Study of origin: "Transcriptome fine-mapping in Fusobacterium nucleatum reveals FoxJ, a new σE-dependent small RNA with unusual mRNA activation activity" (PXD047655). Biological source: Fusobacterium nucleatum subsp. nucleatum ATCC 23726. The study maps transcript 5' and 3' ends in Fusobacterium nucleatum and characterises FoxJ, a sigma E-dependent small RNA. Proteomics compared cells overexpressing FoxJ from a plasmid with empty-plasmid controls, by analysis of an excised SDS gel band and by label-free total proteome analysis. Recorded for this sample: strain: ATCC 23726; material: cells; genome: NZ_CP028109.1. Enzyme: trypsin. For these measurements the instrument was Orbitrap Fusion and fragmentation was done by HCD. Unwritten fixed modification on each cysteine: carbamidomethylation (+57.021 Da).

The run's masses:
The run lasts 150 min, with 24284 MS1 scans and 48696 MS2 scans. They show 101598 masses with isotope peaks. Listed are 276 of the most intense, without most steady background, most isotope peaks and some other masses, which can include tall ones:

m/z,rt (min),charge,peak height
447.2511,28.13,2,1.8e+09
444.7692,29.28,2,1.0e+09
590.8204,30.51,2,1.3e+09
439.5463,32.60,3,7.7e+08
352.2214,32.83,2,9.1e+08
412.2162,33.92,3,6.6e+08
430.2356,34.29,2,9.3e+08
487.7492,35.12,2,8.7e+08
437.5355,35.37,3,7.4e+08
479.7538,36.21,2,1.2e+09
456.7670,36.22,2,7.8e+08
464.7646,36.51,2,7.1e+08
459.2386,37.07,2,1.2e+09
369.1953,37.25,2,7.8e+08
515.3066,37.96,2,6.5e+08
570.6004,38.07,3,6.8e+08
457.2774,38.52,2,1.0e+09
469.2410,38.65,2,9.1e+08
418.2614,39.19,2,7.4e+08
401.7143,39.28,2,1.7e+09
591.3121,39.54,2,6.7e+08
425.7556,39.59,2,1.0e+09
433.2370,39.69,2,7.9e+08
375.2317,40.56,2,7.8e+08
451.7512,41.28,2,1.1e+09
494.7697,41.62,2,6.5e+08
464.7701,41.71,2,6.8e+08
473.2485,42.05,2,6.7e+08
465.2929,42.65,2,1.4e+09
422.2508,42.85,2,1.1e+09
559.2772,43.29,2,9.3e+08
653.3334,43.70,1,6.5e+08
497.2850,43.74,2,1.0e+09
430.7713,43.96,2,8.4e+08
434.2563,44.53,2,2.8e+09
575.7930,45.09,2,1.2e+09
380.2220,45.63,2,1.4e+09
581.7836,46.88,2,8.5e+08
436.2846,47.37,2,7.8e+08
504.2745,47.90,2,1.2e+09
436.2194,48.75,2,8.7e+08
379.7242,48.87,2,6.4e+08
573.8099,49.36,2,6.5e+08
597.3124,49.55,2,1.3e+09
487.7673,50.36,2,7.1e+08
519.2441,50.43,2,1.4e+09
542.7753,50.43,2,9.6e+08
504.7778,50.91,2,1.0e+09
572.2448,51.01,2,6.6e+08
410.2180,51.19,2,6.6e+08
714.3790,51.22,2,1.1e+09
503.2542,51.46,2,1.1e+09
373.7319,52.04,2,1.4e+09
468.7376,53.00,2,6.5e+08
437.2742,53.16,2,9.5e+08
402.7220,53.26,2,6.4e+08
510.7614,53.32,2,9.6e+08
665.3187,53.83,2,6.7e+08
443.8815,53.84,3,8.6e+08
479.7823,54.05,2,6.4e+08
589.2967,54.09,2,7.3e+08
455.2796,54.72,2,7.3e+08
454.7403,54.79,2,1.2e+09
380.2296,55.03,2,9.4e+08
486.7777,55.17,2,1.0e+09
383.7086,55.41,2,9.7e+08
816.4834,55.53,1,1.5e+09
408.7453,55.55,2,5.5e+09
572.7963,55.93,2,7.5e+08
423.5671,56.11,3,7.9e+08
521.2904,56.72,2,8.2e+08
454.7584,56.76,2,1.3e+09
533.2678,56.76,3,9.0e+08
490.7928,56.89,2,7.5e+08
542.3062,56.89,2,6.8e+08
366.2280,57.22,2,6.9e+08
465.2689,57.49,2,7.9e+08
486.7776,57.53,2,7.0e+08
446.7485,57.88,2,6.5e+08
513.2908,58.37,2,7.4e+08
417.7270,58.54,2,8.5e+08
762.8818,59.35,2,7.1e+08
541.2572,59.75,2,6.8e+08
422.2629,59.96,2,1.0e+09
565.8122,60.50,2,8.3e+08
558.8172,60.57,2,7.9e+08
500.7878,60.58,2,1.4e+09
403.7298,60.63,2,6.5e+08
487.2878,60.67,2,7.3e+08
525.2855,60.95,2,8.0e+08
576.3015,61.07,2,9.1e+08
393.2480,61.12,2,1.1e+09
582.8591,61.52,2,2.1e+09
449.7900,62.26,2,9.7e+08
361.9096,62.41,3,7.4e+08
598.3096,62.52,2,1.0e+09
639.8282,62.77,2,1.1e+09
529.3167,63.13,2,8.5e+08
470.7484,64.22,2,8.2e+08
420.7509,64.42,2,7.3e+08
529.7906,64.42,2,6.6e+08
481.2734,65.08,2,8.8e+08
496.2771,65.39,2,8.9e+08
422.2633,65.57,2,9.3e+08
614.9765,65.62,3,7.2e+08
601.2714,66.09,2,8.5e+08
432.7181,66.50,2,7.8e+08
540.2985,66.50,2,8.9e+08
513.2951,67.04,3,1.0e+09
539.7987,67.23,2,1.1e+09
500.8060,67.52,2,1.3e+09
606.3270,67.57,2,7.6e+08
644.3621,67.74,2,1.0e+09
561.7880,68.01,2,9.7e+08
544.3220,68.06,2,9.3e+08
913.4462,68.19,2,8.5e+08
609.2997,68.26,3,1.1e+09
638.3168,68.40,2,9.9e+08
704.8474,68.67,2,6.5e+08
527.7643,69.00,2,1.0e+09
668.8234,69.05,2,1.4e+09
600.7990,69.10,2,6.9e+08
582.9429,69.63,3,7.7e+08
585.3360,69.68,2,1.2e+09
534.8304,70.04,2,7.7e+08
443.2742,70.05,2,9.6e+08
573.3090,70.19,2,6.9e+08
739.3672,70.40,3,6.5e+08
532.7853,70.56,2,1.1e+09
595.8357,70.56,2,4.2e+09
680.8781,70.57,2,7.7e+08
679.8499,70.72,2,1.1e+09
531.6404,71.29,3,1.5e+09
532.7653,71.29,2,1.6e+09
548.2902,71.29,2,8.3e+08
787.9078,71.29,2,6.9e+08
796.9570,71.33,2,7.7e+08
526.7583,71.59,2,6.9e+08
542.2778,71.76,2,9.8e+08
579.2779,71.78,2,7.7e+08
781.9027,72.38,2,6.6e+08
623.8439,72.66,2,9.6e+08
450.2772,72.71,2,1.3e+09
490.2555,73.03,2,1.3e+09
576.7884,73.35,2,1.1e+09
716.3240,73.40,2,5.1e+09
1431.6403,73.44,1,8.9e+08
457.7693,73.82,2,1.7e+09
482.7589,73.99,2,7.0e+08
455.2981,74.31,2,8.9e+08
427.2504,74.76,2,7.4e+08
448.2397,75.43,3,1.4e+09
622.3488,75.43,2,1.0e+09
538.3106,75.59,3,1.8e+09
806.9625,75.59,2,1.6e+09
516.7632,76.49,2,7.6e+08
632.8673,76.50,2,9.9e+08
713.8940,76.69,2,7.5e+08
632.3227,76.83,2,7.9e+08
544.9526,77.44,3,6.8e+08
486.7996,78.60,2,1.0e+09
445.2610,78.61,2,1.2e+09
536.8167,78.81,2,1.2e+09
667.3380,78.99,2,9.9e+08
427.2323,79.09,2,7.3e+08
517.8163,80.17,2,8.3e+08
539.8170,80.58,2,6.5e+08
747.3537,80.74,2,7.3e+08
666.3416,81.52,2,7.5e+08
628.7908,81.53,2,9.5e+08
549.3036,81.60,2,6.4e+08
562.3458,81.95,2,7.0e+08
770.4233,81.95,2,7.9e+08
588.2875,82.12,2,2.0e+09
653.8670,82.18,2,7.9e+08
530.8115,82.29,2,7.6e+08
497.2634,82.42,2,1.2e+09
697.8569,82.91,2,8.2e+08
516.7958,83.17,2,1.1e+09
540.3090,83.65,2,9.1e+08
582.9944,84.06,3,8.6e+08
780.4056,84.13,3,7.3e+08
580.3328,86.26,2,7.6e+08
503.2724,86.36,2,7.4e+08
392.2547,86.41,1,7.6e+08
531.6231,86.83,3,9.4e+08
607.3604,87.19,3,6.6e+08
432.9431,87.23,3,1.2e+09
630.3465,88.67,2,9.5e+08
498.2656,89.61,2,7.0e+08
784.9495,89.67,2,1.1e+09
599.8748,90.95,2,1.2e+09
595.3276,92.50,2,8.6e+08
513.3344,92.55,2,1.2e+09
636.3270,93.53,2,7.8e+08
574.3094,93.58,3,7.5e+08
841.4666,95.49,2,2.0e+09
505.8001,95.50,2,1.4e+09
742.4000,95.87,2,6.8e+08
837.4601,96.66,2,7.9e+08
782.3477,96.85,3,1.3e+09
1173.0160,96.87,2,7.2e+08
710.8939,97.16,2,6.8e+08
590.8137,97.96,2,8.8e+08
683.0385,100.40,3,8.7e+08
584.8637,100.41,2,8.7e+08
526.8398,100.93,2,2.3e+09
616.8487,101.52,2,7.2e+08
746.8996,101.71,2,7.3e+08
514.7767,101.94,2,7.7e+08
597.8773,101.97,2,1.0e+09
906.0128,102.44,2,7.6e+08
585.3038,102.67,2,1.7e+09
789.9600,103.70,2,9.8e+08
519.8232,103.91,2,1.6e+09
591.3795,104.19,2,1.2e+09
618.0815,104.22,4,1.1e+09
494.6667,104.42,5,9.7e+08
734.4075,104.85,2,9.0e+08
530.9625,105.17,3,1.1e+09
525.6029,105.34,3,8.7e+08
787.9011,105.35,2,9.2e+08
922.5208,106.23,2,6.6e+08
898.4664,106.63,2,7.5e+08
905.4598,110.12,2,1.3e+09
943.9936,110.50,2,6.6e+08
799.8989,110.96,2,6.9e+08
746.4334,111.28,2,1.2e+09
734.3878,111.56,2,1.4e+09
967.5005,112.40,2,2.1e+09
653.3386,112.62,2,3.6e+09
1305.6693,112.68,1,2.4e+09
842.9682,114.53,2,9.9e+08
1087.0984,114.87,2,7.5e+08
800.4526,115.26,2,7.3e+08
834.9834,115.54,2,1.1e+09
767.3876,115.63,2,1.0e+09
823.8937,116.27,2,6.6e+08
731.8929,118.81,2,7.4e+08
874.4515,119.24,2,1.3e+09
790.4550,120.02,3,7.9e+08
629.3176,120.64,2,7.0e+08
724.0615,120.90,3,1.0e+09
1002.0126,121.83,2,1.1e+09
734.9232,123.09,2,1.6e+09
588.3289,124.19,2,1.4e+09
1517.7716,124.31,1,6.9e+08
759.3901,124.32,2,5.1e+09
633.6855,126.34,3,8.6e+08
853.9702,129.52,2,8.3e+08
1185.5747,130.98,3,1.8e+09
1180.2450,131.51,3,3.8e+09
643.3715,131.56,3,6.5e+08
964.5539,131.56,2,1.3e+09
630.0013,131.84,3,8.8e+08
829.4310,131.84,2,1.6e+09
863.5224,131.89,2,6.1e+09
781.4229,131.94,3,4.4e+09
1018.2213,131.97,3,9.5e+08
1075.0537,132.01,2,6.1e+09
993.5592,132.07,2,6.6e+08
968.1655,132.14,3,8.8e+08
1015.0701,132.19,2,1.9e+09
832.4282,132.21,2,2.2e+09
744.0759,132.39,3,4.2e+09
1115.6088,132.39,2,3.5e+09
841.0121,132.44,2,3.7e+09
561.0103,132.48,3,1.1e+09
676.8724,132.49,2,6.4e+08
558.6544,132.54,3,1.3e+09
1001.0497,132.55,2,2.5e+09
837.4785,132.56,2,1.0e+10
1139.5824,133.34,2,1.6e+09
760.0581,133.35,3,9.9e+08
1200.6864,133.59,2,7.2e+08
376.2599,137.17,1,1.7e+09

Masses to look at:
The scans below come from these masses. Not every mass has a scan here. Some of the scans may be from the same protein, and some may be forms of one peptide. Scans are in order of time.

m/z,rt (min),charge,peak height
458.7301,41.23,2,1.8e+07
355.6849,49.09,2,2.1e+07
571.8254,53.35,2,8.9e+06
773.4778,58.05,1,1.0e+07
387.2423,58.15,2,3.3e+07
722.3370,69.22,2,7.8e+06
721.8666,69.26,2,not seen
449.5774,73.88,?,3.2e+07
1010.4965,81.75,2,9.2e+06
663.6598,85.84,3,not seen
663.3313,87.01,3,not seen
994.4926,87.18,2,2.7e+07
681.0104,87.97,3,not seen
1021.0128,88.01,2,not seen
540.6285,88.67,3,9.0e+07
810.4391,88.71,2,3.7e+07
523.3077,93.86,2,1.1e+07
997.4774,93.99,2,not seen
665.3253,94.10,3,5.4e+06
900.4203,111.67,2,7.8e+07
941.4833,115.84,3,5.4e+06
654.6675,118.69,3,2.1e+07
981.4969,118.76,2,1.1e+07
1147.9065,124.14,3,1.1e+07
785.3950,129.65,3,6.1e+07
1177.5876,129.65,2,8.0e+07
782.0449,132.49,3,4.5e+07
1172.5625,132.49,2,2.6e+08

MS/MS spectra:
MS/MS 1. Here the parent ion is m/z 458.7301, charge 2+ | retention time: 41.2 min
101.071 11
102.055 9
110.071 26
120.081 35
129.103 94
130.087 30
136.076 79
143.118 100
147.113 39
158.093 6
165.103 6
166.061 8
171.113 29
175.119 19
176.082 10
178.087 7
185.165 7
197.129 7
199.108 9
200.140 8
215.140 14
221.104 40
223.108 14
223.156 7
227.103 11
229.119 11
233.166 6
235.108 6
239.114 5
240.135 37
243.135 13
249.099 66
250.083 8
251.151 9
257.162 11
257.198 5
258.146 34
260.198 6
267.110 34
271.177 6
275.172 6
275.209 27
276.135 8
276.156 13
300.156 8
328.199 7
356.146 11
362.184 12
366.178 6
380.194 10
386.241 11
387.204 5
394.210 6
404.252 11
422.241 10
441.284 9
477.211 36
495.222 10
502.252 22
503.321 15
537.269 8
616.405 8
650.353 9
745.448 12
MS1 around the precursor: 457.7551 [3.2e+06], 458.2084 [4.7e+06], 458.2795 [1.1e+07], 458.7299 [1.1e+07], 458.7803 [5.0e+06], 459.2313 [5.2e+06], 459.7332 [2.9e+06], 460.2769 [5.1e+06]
Suggested sequence: EHLDFQK
ID confidence: 0.99
Fragment assignments:
y1 +K	147.11
y2 +Q	275.17
y3 +F	422.24
y4 +D	537.27
y5 +L	650.35
y6^2+ +H	394.21
b2 +EH	267.11
b3 +L	380.19
b4 +D	495.22
y1-H2O	129.10
y1-NH3	130.09
y2-H2O	257.16
y2-NH3	258.15
b2-H2O	249.10
b3-H2O	362.18
b4-H2O	477.21
a1	102.06
a2	239.11
int(HLD)	366.18
imm Q	101.07
imm H	110.07
imm F	120.08

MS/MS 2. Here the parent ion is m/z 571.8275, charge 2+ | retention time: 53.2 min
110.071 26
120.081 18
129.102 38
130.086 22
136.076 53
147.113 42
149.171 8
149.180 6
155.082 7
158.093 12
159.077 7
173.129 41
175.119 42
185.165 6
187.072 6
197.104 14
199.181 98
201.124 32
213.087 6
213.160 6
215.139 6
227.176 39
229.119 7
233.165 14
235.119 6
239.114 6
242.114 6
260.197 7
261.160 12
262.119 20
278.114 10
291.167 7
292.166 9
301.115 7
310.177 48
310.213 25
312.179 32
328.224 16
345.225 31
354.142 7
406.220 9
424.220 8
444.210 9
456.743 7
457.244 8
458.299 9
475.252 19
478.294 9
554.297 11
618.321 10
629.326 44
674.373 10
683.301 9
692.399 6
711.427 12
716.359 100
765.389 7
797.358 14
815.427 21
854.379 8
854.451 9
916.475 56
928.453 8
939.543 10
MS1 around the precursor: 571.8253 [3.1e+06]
Suggested sequence: LITVSGPPSSGK
ID confidence: 0.99
Fragment assignments:
y1 +K	147.11
y3 +SG	291.17
y5 +PS	475.25
y7 +GP	629.33
y8 +S	716.36
y9 +V	815.43
y10 +T	916.48
b2 +LI	227.18
b3 +T	328.22
y1-H2O	129.10
y1-NH3	130.09
y5-H2O	457.24
y6-H2O	554.30
b3-H2O	310.21
a2	199.18
int(GP)	155.08
int(TV-CO)	173.13
int(TV)	201.12
int(IT)	215.14
int(SGP)	242.11
Probably mixed in: GRYFGTDGIR/2 at m/z 571.29, with y1 175.12, y3 345.23, y6 618.32, y7 765.39, b7 797.36, b8 854.38, y8 928.45

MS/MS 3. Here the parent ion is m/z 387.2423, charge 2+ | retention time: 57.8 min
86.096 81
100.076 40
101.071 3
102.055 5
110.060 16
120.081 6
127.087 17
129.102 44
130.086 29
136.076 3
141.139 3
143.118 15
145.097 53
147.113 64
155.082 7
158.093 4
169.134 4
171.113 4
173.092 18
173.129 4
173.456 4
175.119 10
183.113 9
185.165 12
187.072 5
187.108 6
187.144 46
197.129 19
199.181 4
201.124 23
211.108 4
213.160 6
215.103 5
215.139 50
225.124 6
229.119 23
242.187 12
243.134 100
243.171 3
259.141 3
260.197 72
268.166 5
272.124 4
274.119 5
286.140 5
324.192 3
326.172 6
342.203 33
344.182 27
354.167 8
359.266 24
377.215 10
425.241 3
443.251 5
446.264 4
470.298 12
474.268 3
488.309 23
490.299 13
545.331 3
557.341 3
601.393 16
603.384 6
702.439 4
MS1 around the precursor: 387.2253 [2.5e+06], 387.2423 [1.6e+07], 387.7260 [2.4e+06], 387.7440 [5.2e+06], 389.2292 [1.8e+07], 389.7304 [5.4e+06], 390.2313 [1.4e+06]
Suggested sequence: ATLEVLK
ID confidence: 0.99
Fragment assignments:
y1 +K	147.11
y2 +L	260.20
y3 +V	359.27
y4 +E	488.31
y5 +L	601.39
y6 +T	702.44
b2 +AT	173.09
y1-H2O	129.10
y1-NH3	130.09
y2-H2O	242.19
y2-NH3	243.17
y4-H2O	470.30
b2-H2O	155.08
b3-H2O	268.17
a2	145.10
int(LEV-H2O)	324.19
int(TLE-H2O)	326.17
int(LEV)	342.20
int(TLE)	344.18
int(TLEV)	443.25
imm L/I	86.10
imm E	102.06

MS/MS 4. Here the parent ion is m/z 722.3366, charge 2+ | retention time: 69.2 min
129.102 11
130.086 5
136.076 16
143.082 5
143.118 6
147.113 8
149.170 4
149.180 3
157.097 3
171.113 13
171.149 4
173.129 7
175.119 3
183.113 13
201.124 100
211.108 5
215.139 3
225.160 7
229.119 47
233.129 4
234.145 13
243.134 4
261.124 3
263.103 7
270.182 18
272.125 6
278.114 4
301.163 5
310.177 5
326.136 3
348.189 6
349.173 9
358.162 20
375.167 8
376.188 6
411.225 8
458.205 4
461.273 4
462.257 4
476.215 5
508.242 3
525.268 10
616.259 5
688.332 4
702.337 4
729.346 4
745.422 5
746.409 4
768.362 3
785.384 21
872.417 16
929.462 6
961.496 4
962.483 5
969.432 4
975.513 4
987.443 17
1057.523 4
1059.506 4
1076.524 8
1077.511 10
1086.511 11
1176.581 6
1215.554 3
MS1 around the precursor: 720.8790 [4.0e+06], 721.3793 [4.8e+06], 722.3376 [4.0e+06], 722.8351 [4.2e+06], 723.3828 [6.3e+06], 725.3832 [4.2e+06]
Suggested sequence: DLEVDSPYNTYK
ID confidence: 0.99
Fragment assignments:
y1 +K	147.11
y2 +Y	310.18
y3 +T	411.23
y4 +N	525.27
y5 +Y	688.33
y6 +P	785.38
y7 +S	872.42
y8 +D	987.44
y9 +V	1086.51
y10 +E	1215.55
b2 +DL	229.12
b3 +E	358.16
y1-H2O	129.10
y1-NH3	130.09
y4-NH3	508.24
y6-NH3	768.36
y8-H2O	969.43
b2-H2O	211.11
a2	201.12
int(LE-CO)	215.14
int(PY-CO)	233.13
int(LE)	243.13
int(PY)	261.12
int(YN)	278.11
int(PYN)	375.17
int(PYNT)	476.22
imm Y	136.08
Probably mixed in: IGVVDSEGNLINSK/2 at m/z 722.89, with b2 171.11, y2 234.15, b3 270.18, y3 348.19, y4 461.27, y7 745.42, y9 961.50, y10 1076.52

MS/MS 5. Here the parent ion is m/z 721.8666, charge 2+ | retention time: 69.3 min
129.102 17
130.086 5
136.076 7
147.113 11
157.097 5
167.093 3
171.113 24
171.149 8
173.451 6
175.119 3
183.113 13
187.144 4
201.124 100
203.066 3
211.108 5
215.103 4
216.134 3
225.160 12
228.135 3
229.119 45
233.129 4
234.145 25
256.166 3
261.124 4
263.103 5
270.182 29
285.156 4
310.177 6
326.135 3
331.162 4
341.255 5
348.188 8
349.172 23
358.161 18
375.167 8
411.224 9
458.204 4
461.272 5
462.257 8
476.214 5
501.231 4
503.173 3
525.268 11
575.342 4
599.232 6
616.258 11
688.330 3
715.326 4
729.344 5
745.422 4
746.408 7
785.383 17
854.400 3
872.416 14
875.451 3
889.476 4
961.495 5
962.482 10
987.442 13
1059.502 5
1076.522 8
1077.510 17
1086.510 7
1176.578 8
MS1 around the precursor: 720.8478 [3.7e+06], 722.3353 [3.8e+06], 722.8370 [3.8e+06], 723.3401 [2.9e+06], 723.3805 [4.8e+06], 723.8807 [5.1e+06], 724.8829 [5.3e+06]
Suggested sequence: DLKVDSPYNTYK
ID confidence: 0.90
Fragment assignments:
y1 +K	147.11
y2 +Y	310.18
y3 +T	411.22
y4 +N	525.27
y5 +Y	688.33
y6 +P	785.38
y7 +S	872.42
y8 +D	987.44
y9 +V	1086.51
b2 +DL	229.12
y1-H2O	129.10
y1-NH3	130.09
y7-H2O	854.40
b2-H2O	211.11
a2	201.12
int(DS)	203.07
int(VD)	215.10
int(PY-CO)	233.13
int(PY)	261.12
int(LKV)	341.26
int(PYN)	375.17
int(PYNT)	476.21
imm Y	136.08

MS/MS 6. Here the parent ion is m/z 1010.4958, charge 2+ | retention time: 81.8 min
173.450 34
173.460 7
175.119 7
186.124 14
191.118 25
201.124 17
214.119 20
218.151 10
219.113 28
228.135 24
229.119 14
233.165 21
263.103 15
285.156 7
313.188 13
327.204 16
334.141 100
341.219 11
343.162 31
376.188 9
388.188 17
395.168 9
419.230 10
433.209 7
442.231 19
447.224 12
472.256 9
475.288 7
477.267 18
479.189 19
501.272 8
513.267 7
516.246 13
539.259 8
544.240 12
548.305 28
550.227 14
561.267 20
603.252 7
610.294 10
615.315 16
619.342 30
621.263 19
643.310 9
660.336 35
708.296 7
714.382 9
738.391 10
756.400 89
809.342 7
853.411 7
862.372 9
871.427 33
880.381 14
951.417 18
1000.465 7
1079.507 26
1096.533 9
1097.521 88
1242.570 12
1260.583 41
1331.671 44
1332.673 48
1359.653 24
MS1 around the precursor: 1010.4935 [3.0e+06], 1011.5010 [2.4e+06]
Suggested sequence: no reliable match

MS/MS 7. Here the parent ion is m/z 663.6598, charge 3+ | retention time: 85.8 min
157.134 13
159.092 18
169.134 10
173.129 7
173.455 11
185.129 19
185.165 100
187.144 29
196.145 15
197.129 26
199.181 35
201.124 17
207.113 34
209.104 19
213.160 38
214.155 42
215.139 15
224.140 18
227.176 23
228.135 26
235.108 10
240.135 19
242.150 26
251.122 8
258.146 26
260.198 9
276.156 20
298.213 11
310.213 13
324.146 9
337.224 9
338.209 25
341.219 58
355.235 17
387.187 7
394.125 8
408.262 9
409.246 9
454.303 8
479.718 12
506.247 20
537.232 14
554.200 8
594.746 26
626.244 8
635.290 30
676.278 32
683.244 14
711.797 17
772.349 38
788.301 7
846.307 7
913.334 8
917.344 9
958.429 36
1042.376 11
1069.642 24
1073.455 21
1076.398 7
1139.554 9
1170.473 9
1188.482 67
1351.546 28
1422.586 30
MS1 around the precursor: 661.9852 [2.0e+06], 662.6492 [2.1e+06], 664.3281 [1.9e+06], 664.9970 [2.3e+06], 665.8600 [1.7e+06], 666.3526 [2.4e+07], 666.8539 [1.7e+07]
Suggested sequence: LVQLIAYN(deam)DWHETEEK
ID confidence: 0.99
Fragment assignments:
y2 +EK	276.16
y4 +TE	506.25
y5 +E	635.29
y6 +H	772.35
y7 +W	958.43
y7^2+	479.72
y8 +D	1073.46
y8^2+	537.23
y9 +N(deam)	1188.48
y9^2+	594.75
y10 +Y	1351.55
y10^2+	676.28
y11 +A	1422.59
y11^2+	711.80
b2 +LV	213.16
b3 +Q	341.22
b4 +L	454.30
y2-H2O	258.15
y3-H2O	387.19
y9-H2O	1170.47
a2	185.17
int(IA-CO)	157.13
int(IA)	185.13
int(LI-CO)	199.18
int(AY-CO)	207.11
int(QL-CO)	214.16
int(LI)	227.18
int(VQ)	228.14
int(AY)	235.11
int(QL)	242.15
int(LIA)	298.21
int(WH)	324.15
int(QLI)	355.24
int(YN(deam)D)	394.13
int(N(deam)DWH)	554.20
imm W	159.09

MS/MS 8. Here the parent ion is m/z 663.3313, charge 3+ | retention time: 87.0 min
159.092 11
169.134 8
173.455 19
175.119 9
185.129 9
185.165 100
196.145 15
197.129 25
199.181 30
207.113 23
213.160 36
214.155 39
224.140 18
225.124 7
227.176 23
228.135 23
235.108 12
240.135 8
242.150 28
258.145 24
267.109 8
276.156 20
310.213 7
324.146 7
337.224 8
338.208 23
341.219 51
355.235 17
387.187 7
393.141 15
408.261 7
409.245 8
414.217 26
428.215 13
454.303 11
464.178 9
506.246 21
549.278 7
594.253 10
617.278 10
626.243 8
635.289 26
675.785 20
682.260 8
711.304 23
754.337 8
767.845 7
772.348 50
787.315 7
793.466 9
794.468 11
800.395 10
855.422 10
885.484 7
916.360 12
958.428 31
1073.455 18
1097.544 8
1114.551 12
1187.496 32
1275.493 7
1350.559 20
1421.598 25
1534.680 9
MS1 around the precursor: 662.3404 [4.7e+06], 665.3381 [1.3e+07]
Relative to scan 7, this peptide measures about 0.99 Da lighter. Shared peaks include scan 7's b3, b4, y2, y4, y5, y6, y7 and y8. Shifted by that mass, divided by the ion's charge: that scan's y9 to 1187.50, y9^2+ to 594.25, y10 to 1350.56, y10^2+ to 675.79, y11 to 1421.60.
Suggested sequence: LVQLIAYNDWHETEEK
ID confidence: 0.99
Fragment assignments:
y2 +EK	276.16
y4 +TE	506.25
y5 +E	635.29
y6 +H	772.35
y7 +W	958.43
y8 +D	1073.46
y9 +N	1187.50
y9^2+	594.25
y10 +Y	1350.56
y10^2+	675.79
y11 +A	1421.60
y11^2+	711.30
y12 +I	1534.68
y12^2+	767.85
b2 +LV	213.16
b3 +Q	341.22
b4 +L	454.30
y2-H2O	258.15
y3-H2O	387.19
y5-H2O	617.28
y6-H2O	754.34
a2	185.17
int(IA)	185.13
int(LI-CO)	199.18
int(AY-CO)	207.11
int(QL-CO)	214.16
int(LI)	227.18
int(VQ)	228.14
int(AY)	235.11
int(QL)	242.15
int(HE)	267.11
int(WH)	324.15
int(QLI)	355.24
int(YND)	393.14
int(AYND)	464.18
imm W	159.09

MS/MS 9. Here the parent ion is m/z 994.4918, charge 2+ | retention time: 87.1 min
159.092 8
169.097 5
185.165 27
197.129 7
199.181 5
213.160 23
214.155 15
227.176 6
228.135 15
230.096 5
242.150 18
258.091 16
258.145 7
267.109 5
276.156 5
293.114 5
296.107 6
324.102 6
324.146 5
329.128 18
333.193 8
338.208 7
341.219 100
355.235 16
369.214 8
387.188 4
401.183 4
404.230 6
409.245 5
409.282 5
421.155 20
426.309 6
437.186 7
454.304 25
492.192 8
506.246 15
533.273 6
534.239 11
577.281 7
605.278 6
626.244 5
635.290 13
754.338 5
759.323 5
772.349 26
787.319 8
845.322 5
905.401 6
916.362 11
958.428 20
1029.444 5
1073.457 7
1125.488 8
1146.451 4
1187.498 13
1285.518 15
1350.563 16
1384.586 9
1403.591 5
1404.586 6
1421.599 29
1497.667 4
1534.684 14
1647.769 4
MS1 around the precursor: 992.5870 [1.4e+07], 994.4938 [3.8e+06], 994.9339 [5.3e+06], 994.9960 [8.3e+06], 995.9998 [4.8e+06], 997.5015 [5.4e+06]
Same neutral mass as scan 8, in a different charge state and at about the same time. Recurring here: scan 8's y5, y6, y7, y8, y9, y10, y11 and y12.
Suggested sequence: LVQLIAYNDWHETEEK
ID confidence: 0.99
Fragment assignments:
y2 +EK	276.16
y4 +TE	506.25
y5 +E	635.29
y6 +H	772.35
y7 +W	958.43
y8 +D	1073.46
y9 +N	1187.50
y10 +Y	1350.56
y11 +A	1421.60
y12 +I	1534.68
y13 +L	1647.77
b2 +LV	213.16
b3 +Q	341.22
b4 +L	454.30
y2-H2O	258.15
y3-H2O	387.19
y6-H2O	754.34
y11-H2O	1403.59
a2	185.17
a4	426.31
int(LI-CO)	199.18
int(QL-CO)	214.16
int(LI)	227.18
int(VQ)	228.14
int(QL)	242.15
int(HE)	267.11
int(WH)	324.15
int(QLI)	355.24
imm W	159.09
y11-H2O iso1	1404.59
Probably mixed in: APCYLVCGYNEEEAWK/2 at m/z 994.93, with b2 169.10, b3 329.13, y2 333.19, y3 404.23, b4 492.19, y4 533.27, b5 605.28, y7 905.40, y9 1125.49, y10 1285.52, y11 1384.59, y12 1497.67

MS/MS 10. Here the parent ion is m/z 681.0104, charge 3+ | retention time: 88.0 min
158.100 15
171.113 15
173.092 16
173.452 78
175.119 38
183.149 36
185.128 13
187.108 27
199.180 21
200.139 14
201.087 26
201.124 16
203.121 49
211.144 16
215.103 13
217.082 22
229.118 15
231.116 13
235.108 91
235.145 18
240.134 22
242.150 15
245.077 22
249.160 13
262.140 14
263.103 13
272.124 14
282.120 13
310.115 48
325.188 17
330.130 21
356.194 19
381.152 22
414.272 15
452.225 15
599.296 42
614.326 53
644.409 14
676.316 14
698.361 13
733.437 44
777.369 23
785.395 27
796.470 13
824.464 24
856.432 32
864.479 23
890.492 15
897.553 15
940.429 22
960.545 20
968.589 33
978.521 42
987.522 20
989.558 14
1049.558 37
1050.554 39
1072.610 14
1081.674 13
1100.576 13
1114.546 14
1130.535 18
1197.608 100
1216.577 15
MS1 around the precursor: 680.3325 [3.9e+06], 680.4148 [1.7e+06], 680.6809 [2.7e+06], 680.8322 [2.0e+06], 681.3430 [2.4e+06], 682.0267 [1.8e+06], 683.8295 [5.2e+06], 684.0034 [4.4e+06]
Suggested sequence: EAAVESEKPLMASVFYNR
ID confidence: 0.50
Lower-ranked matches: EAAVESEKPIMASVFYNR, probability 0.50
Fragment assignments for the first candidate:
y1 +R	175.12
y3 +YN	452.23
y4 +F	599.30
y5 +V	698.36
y6 +S	785.40
y7 +A	856.43
y10 +PLM	1197.61
b2 +EA	201.09
b3 +A	272.12
a2	173.09
int(AAV)	242.15
Probably mixed in: DGHANMGGILAFR/2 at m/z 679.83, with b3 310.12, b4 381.15, y7 733.44, y8 864.48, y9 978.52, y10 1049.56

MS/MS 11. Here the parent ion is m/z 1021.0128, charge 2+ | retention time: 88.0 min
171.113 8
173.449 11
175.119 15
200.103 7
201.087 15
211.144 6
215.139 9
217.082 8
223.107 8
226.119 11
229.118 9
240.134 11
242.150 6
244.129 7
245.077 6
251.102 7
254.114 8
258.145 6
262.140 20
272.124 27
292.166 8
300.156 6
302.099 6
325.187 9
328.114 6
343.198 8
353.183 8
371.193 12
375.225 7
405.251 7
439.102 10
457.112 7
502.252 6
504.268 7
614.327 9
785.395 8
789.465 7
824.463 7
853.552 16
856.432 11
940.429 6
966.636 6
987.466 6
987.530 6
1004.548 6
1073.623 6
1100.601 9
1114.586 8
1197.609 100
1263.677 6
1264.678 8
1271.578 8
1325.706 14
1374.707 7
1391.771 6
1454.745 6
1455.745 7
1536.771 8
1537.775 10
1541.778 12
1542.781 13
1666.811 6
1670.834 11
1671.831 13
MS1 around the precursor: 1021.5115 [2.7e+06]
Suggested sequence: EAAVESEKPLMASVFYNR
ID confidence: 0.45
Lower-ranked matches: EAAVESEKPIMASVFYNR, probability 0.45
Fragment assignments for the first candidate:
y1 +R	175.12
y6	785.40
y7 +A	856.43
y8 +M	987.47
y10 +PL	1197.61
y11 +K	1325.71
y12 +E	1454.75
y13 +S	1541.78
y14 +E	1670.83
b2 +EA	201.09
b3 +A	272.12
b4 +V	371.19
b3-H2O	254.11
b4-H2O	353.18
a3	244.13
a4	343.20
int(ASV-H2O)	240.13
int(AAV)	242.15
int(ASV)	258.15
int(AVE)	300.16
y12 iso1	1455.75
y13 iso1	1542.78
y14 iso1	1671.83

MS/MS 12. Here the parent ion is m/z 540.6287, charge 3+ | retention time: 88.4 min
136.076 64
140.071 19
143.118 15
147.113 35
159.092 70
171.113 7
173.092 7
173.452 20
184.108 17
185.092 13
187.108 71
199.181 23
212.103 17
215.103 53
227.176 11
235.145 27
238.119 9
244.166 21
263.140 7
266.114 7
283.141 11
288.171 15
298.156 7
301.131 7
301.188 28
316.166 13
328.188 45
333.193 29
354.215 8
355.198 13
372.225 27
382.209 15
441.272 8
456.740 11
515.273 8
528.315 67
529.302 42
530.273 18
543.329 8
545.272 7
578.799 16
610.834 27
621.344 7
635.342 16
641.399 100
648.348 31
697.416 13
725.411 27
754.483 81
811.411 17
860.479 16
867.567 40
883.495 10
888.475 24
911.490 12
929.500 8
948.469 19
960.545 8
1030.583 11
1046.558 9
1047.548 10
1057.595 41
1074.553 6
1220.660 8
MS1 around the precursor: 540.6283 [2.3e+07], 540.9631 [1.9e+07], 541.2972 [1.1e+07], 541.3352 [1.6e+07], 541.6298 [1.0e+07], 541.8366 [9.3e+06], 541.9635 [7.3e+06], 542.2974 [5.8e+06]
Suggested sequence: QTAVYPNRFPLWK
ID confidence: 0.99
Fragment assignments:
y1 +K	147.11
y2 +W	333.19
y4 +PL	543.33
y7 +NRF	960.55
y8 +P	1057.60
y8^2+	529.30
y9 +Y	1220.66
y9^2+	610.83
y2-NH3	316.17
b2-H2O	212.10
b3-H2O	283.14
b4-H2O	382.21
b5-H2O	545.27
b8-H2O^2+	456.74
b9-H2O^2+	530.27
b10-H2O^2+	578.80
b11-H2O^2+	635.34
int(PNRF)	515.27
int(PNRFPL)	725.41
imm Y	136.08
imm W	159.09

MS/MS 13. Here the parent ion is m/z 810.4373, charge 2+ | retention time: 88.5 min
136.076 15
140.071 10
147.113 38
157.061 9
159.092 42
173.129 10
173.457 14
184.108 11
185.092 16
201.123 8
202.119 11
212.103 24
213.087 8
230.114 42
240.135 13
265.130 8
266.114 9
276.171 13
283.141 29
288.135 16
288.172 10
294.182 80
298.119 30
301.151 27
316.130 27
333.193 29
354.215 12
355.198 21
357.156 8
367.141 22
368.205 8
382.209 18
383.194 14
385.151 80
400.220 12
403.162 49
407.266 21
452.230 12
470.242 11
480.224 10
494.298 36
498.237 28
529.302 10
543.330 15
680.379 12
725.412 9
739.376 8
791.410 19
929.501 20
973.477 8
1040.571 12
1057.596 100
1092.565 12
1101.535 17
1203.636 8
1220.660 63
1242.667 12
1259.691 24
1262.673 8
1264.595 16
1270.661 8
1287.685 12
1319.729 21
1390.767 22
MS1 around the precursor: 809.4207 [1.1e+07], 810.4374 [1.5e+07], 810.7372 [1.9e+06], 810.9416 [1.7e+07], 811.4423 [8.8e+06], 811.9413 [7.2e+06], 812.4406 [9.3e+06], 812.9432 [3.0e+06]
Same neutral mass as scan 12, in a different charge state and at about the same time. The peaks in common include scan 12's y1, y2, y4, y8, y8^2+ and y9.
Suggested sequence: QTAVYPNRFPLWK
ID confidence: 0.99
Fragment assignments:
y1 +K	147.11
y2 +W	333.19
y4 +PL	543.33
y8	1057.60
y8^2+	529.30
y9 +Y	1220.66
y10 +V	1319.73
y11 +A	1390.77
b2 +QT	230.11
b3 +A	301.15
b4 +V	400.22
b11	1287.69
y8-NH3	1040.57
y9-NH3	1203.64
b2-H2O	212.10
b2-NH3	213.09
b3-H2O	283.14
b4-H2O	382.21
b4-NH3	383.19
b11-NH3	1270.66
a2	202.12
a11	1259.69
int(PNR)	368.21
int(PNRFPL)	725.41
imm Y	136.08
imm W	159.09
Probably mixed in: GSIVYGAAYSYLGSGR/2 at m/z 810.91, with y7 739.38, y9 973.48, y11 1101.54, y12 1264.60

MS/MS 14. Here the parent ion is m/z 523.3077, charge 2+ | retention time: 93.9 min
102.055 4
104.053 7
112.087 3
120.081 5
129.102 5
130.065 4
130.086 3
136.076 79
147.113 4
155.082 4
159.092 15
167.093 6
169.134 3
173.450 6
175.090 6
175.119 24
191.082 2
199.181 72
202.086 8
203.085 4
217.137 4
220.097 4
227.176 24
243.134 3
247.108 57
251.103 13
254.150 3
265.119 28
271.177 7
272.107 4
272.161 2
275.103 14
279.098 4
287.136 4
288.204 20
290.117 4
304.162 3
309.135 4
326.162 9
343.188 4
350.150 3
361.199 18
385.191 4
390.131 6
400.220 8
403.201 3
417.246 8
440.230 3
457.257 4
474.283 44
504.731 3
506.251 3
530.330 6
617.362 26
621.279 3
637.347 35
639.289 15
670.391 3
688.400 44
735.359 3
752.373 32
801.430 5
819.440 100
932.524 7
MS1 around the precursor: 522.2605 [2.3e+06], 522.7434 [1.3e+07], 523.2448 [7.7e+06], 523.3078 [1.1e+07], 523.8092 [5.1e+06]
Suggested sequence: LIMASILER
ID confidence: 0.99
Fragment assignments:
y1 +R	175.12
y2 +E	304.16
y3 +L	417.25
y4 +I	530.33
y5 +S	617.36
y6 +A	688.40
y7 +M	819.44
y8 +I	932.52
b2 +LI	227.18
y2-NH3	287.14
y3-NH3	400.22
y6-H2O	670.39
y7-H2O	801.43
a2	199.18
int(ASI-H2O)	254.15
int(MAS-H2O)	272.11
int(ASI)	272.16
int(MAS)	290.12
int(IMAS)	403.20
imm E	102.06
imm M	104.05
imm R-NH3	112.09

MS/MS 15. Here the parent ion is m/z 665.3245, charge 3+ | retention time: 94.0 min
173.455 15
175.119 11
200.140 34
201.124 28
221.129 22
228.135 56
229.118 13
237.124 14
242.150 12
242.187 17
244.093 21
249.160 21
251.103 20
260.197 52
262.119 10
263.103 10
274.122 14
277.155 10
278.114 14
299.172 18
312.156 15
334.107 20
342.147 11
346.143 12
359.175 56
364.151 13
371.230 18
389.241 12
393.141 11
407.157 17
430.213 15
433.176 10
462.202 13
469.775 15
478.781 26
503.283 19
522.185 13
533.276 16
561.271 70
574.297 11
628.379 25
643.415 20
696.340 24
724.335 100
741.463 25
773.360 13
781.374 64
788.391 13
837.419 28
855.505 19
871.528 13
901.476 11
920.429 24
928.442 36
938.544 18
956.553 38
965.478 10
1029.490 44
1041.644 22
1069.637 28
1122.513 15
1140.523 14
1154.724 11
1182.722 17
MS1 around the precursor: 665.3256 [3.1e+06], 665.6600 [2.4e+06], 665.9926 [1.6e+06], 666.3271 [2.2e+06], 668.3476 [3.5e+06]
Suggested sequence: KSDMVYLQTFDYNELK
ID confidence: 0.99
Fragment assignments:
y2 +LK	260.20
y3 +E	389.24
y4 +N	503.28
y6 +DY	781.37
y7 +F	928.44
y8 +T	1029.49
b4	462.20
b5 +V	561.27
b6 +Y	724.34
b7 +L	837.42
b8 +Q	965.48
y2-H2O	242.19
y3-H2O	371.23
y9-NH3	1140.52
a5	533.28
a6	696.34
int(SDM)	334.11
int(DMV)	346.14
int(TFD)	364.15
int(DYN)	393.14
int(YNE)	407.16
int(SDMV)	433.18
int(DYNE)	522.19
Probably mixed in: RISTGLLNTILK/2 at m/z 664.92, with b6 628.38, b7 741.46, b8 855.51, b9 956.55, b10 1069.64, b11 1182.72

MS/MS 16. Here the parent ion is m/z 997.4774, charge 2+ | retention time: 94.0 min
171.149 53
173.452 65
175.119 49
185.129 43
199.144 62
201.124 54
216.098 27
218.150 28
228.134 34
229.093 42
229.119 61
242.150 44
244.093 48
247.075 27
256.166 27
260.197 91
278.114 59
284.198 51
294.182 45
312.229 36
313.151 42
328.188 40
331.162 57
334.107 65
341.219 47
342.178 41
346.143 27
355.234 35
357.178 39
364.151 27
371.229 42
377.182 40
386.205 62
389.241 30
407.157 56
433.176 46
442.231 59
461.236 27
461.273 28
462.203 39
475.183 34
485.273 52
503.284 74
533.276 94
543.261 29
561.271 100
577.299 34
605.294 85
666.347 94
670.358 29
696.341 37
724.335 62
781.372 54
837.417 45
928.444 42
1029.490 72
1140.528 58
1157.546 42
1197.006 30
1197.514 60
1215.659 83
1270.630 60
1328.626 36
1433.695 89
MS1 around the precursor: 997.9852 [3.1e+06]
Same neutral mass as scan 15, at another charge and at about the same time. The peaks in common include that scan's b6, b7, y2, y3, y4, y6, y7 and y8.
Suggested sequence: KSDMVYLQTFDYNELK
ID confidence: 0.90
Fragment assignments:
y2 +LK	260.20
y3 +E	389.24
y4 +N	503.28
y5 +Y	666.35
y6 +D	781.37
y7 +F	928.44
y8 +T	1029.49
y9 +Q	1157.55
y10 +L	1270.63
y11 +Y	1433.70
b3 +KSD	331.16
b4 +M	462.20
b5 +V	561.27
b6 +Y	724.34
b7 +L	837.42
b11	1328.63
y3-H2O	371.23
y4-H2O	485.27
y9-NH3	1140.53
b3-H2O	313.15
b5-H2O	543.26
a5	533.28
a6	696.34
int(SDM)	334.11
int(DMV)	346.14
int(NEL)	357.18
int(TFD)	364.15
int(QTF)	377.18
int(YNE)	407.16
int(SDMV)	433.18

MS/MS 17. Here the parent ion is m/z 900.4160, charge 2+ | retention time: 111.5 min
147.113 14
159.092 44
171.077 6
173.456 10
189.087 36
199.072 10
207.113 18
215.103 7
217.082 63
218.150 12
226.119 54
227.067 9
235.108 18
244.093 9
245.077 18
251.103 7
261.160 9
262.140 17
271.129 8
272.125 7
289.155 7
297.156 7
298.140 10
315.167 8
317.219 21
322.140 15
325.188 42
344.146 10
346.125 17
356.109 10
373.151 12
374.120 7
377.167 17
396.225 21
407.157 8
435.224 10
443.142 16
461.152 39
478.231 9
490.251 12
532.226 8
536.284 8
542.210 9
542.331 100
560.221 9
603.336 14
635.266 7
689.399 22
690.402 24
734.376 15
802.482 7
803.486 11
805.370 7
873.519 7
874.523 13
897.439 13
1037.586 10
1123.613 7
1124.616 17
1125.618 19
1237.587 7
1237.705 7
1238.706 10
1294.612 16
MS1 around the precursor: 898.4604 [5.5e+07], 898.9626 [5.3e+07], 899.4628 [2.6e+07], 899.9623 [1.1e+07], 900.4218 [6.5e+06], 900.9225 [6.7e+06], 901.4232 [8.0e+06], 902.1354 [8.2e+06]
Suggested sequence: YADGVGPGWYMLIDDK
ID confidence: 0.99
Fragment assignments:
y1 +K	147.11
y2 +D	262.14
y3 +D	377.17
y4 +I	490.25
y5 +L	603.34
y6 +M	734.38
y7 +Y	897.44
y10 +PGW	1237.59
y11 +G	1294.61
b2 +YA	235.11
b4 +DG	407.16
a2	207.11
a3	322.14
int(ADG)	244.09
int(DGV)	272.13
int(IDD)	344.15
int(PGWYM)	635.27
imm W	159.09

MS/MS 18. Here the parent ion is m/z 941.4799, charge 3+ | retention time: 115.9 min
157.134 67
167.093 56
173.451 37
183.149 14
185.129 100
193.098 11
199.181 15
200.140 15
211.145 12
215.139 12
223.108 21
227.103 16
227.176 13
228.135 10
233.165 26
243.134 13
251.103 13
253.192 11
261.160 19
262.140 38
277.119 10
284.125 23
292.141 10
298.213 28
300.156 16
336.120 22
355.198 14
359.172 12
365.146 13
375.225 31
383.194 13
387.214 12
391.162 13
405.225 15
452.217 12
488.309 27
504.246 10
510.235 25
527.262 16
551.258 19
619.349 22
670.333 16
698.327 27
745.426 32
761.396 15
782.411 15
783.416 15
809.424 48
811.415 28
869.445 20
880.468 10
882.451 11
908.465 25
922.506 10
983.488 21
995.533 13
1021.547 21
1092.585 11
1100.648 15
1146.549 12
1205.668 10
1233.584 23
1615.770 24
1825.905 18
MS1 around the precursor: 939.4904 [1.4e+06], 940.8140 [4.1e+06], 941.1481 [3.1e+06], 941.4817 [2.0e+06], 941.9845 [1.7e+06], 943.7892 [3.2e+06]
Suggested sequence: none found

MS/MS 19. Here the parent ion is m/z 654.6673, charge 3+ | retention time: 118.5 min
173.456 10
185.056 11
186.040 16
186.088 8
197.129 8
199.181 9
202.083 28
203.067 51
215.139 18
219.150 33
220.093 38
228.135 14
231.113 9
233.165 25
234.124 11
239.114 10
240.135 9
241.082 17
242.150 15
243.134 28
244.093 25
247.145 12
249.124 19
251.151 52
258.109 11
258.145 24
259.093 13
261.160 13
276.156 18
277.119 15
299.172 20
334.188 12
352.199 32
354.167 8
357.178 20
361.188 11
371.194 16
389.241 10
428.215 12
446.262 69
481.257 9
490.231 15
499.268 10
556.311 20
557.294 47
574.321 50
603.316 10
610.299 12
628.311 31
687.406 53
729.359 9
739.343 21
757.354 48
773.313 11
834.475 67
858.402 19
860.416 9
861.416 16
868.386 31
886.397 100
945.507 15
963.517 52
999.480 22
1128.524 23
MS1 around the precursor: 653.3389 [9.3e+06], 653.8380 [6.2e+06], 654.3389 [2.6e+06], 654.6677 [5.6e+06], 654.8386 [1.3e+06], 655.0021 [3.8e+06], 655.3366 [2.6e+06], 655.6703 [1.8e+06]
Suggested sequence: LHTFEEEIEFIQGLEK
ID confidence: 0.99
Fragment assignments:
y2 +EK	276.16
y3 +L	389.24
y4 +G	446.26
y5 +Q	574.32
y6 +I	687.41
y7 +F	834.48
y8 +E	963.52
b2 +LH	251.15
b3 +T	352.20
b4 +F	499.27
b5 +E	628.31
b6 +E	757.35
b7 +E	886.40
b8 +I	999.48
b9 +E	1128.52
y2-H2O	258.15
y5-H2O	556.31
y5-NH3	557.29
y8-H2O	945.51
b3-H2O	334.19
b4-H2O	481.26
b5-H2O	610.30
b6-H2O	739.34
b7-H2O	868.39
a6	729.36
a7	858.40
int(QG)	186.09
int(EI-CO)	215.14
int(TF-H2O)	231.11
int(FI-CO)	233.17
int(HT)	239.11
int(EE-H2O)	241.08
int(IQ)	242.15
int(EI)	243.13
int(TF)	249.12
int(EE)	259.09
int(FI)	261.16
int(FE)	277.12
int(IQG)	299.17
int(QGLE)	428.22

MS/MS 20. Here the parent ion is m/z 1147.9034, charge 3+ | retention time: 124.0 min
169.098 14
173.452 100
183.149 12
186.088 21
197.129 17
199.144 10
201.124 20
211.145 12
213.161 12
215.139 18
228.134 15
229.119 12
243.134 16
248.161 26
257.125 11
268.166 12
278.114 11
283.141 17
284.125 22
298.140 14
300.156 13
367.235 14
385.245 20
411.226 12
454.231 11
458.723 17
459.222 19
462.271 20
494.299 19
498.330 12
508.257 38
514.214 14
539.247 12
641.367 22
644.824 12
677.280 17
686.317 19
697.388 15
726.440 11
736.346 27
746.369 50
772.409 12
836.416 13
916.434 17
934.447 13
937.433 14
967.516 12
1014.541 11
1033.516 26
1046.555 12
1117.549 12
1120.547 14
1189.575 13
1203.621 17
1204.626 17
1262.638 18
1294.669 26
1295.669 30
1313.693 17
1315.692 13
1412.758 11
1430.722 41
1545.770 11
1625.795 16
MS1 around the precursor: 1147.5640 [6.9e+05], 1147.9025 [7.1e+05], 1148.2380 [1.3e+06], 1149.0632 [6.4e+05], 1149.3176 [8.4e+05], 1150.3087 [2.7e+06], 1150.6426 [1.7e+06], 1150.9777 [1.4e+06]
Suggested sequence: GLPPGPICNPTVSSVNAAYNPADTEYLFFVTK as its M+2 isotope
ID confidence: 0.65
Lower-ranked matches: GLPPGPICNPTVSSVNAAYN(deam)PADTEYLFFVTK as its M+1 isotope, probability 0.20
Fragment assignments for the first candidate:
y2 +TK	248.16
y4 +FV	494.30
y5 +F	641.37
y8 +EYL	1046.56
y10 +DT	1262.64
y12 +PA	1430.72
b3 +GLP	268.17
b12	1203.62
b12 iso1	1204.63

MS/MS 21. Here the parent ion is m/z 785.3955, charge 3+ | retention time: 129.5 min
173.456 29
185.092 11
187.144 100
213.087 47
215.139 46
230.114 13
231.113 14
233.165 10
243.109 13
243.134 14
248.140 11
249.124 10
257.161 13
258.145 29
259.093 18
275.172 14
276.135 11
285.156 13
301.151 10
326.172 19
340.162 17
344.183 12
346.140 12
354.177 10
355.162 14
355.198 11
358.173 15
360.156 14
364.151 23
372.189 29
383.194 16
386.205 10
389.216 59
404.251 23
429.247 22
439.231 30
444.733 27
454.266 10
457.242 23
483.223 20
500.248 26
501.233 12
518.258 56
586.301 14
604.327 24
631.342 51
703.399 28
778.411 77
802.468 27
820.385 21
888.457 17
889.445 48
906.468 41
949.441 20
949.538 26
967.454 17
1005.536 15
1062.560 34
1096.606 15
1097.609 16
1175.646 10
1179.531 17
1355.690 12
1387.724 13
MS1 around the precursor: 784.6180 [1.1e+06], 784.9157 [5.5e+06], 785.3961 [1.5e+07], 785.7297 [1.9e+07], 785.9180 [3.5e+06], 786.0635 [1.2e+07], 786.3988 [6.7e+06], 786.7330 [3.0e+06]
Suggested sequence: AGATGVFTDFPDLGVQFLENQK
ID confidence: 0.99
Fragment assignments:
y2 +QK	275.17
y3 +N	389.22
y4 +E	518.26
y5 +L	631.34
y6 +F	778.41
y7 +Q	906.47
y8 +V	1005.54
y9 +G	1062.56
y10 +L	1175.65
y12 +PD	1387.72
b4	301.15
b5 +G	358.17
b6 +V	457.24
b9 +FTD	820.39
b10 +F	967.45
b12 +PD	1179.53
y2-H2O	257.16
y2-NH3	258.15
y3-NH3	372.19
y4-H2O	500.25
y4-NH3	501.23
y7-H2O	888.46
y7-NH3	889.45
y7-H2O^2+	444.73
b5-H2O	340.16
b6-H2O	439.23
b7-H2O	586.30
b10-H2O	949.44
a6	429.25
int(PD-CO)	185.09
int(PD)	213.09
int(LE-CO)	215.14
int(GAT)	230.11
int(FT-H2O)	231.11
int(NQ)	243.11
int(LE)	243.13
int(QF-CO)	248.14
int(FT)	249.12
int(QF)	276.14
int(GVQ)	285.16
int(PDL)	326.17
int(FTD-H2O)	346.14
int(DFP)	360.16
int(FTD)	364.15
int(PDLG)	383.19

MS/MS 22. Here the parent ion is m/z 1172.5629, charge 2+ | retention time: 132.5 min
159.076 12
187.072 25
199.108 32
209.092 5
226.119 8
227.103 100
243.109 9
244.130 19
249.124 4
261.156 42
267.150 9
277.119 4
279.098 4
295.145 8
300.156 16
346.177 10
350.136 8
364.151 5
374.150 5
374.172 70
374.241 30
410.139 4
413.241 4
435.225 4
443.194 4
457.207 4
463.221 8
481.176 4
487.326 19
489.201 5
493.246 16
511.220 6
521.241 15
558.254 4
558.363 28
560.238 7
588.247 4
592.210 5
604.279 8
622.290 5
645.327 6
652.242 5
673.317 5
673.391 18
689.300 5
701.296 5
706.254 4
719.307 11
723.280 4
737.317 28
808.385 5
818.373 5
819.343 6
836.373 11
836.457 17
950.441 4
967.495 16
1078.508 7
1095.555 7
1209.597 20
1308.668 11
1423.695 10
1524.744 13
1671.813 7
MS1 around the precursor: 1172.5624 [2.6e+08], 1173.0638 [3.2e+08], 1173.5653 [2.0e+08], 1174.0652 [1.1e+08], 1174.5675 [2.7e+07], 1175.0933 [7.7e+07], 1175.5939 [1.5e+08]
Suggested sequence: DALPEFFTDVNQMYDALLNK
ID confidence: 0.99
Fragment assignments:
y2 +NK	261.16
y3 +L	374.24
y4 +L	487.33
y5 +A	558.36
y6 +D	673.39
y7 +Y	836.46
y8 +M	967.50
y9 +Q	1095.56
y10 +N	1209.60
y11 +V	1308.67
y12 +D	1423.70
y13 +T	1524.74
y14 +F	1671.81
b2 +DA	187.07
b3 +L	300.16
b6 +PEF	673.32
y2-NH3	244.13
a2	159.08
a6	645.33
int(YDA)	350.14
int(FTD)	364.15
int(NQM)	374.15
int(PEF)	374.17
int(MYD)	410.14
int(DALL)	413.24
int(DVNQ)	457.21
int(FTDV)	463.22
int(MYDA)	481.18
int(FFTD)	511.22
int(PEFF)	521.24
int(PEFFT)	622.29
int(PEFFTD)	737.32

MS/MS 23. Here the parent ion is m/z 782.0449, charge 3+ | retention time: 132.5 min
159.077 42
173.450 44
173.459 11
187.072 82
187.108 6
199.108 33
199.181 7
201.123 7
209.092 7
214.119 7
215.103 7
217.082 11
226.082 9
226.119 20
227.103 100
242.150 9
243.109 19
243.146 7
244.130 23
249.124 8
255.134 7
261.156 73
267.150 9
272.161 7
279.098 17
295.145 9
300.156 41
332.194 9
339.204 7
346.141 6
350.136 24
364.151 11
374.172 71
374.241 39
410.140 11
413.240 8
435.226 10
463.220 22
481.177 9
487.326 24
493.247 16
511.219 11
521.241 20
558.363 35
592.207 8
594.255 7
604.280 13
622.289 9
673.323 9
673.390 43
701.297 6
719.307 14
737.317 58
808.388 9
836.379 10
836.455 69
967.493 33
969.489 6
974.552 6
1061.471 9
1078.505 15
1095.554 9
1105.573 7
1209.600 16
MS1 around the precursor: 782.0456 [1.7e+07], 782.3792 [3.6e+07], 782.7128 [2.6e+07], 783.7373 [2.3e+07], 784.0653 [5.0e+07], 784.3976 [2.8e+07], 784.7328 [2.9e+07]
The same neutral mass as scan 22, at another charge and at about the same time. The peaks in common include scan 22's y3, y4, y5, y6, y7, y8, y9 and y10.
Suggested sequence: DALPEFFTDVNQMYDALLNK
ID confidence: 0.99
Fragment assignments:
y2 +NK	261.16
y3 +L	374.24
y4 +L	487.33
y5 +A	558.36
y6 +D	673.39
y7 +Y	836.46
y8 +M	967.49
y9 +Q	1095.55
y10 +N	1209.60
b2 +DA	187.07
b3 +L	300.16
b6 +PEF	673.32
y2-H2O	243.15
y2-NH3	244.13
a2	159.08
a3	272.16
int(DV-CO)	187.11
int(PE-CO)	199.11
int(PE-H2O)	209.09
int(VN)	214.12
int(DV)	215.10
int(TD)	217.08
int(PE)	227.10
int(NQ)	243.11
int(FT)	249.12
int(FF-CO)	267.15
int(YD)	279.10
int(FF)	295.15
int(FTD-H2O)	346.14
int(YDA)	350.14
int(FTD)	364.15
int(PEF)	374.17
int(MYD)	410.14
int(DALL)	413.24
int(FTDV)	463.22
int(MYDA)	481.18
int(FFTD)	511.22
int(PEFF)	521.24
int(PEFFT)	622.29
int(PEFFTD)	737.32

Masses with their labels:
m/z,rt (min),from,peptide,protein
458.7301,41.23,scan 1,EHLDFQK,mltG
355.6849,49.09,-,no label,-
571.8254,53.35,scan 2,LITVSGPPSSGK,ureG
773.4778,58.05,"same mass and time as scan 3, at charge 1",ATLEVLK,glpQ
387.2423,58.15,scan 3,ATLEVLK,glpQ
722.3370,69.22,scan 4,DLEVDSPYNTYK,mltG
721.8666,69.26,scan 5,DLKVDSPYNTYK,a variant or close relative of mltG
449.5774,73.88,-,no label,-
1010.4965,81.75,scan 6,no label,-
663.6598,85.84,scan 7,LVQLIAYN(deam)DWHETEEK,glpQ
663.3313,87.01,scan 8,LVQLIAYNDWHETEEK,glpQ
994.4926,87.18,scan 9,LVQLIAYNDWHETEEK,glpQ
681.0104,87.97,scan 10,EAAVESEKPLMASVFYNR (I or L uncertain),mltG
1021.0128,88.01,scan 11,EAAVESEKPLMASVFYNR (I or L uncertain),mltG
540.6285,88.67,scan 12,QTAVYPNRFPLWK,glpQ
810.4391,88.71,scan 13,QTAVYPNRFPLWK,glpQ
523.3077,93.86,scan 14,LIMASILER,mltG
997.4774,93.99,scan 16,KSDMVYLQTFDYNELK,glpQ
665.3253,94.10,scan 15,KSDMVYLQTFDYNELK,glpQ
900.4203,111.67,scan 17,YADGVGPGWYMLIDDK,glpQ
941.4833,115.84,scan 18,no label,-
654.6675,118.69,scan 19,LHTFEEEIEFIQGLEK,glpQ
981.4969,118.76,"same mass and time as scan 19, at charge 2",LHTFEEEIEFIQGLEK,glpQ
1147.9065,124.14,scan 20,GLPPGPICNPTVSSVNAAYNPADTEYLFFVTK as its M+2 isotope (uncertain),mltG
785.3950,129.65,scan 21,AGATGVFTDFPDLGVQFLENQK,glpQ
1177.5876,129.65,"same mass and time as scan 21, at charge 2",AGATGVFTDFPDLGVQFLENQK,glpQ
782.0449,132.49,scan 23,DALPEFFTDVNQMYDALLNK,glpQ
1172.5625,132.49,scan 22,DALPEFFTDVNQMYDALLNK,glpQ

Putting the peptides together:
- Scans 1, 4, 5, 10, 11, 14 and 20: 6 peptides of Endolytic murein transglycosylase (mltG, D5RDE2) or of its close relatives.
- Scans 3, 7, 8, 9, 12, 13, 15, 16, 17, 19, 21, 22 and 23: 8 peptides of glycerophosphodiester phosphodiesterase (glpQ, D5REY0). These scans cover residues 122-134, 139-154, 182-188, 195-210, 226-241, 267-282 and 313-354 of its 357 residues.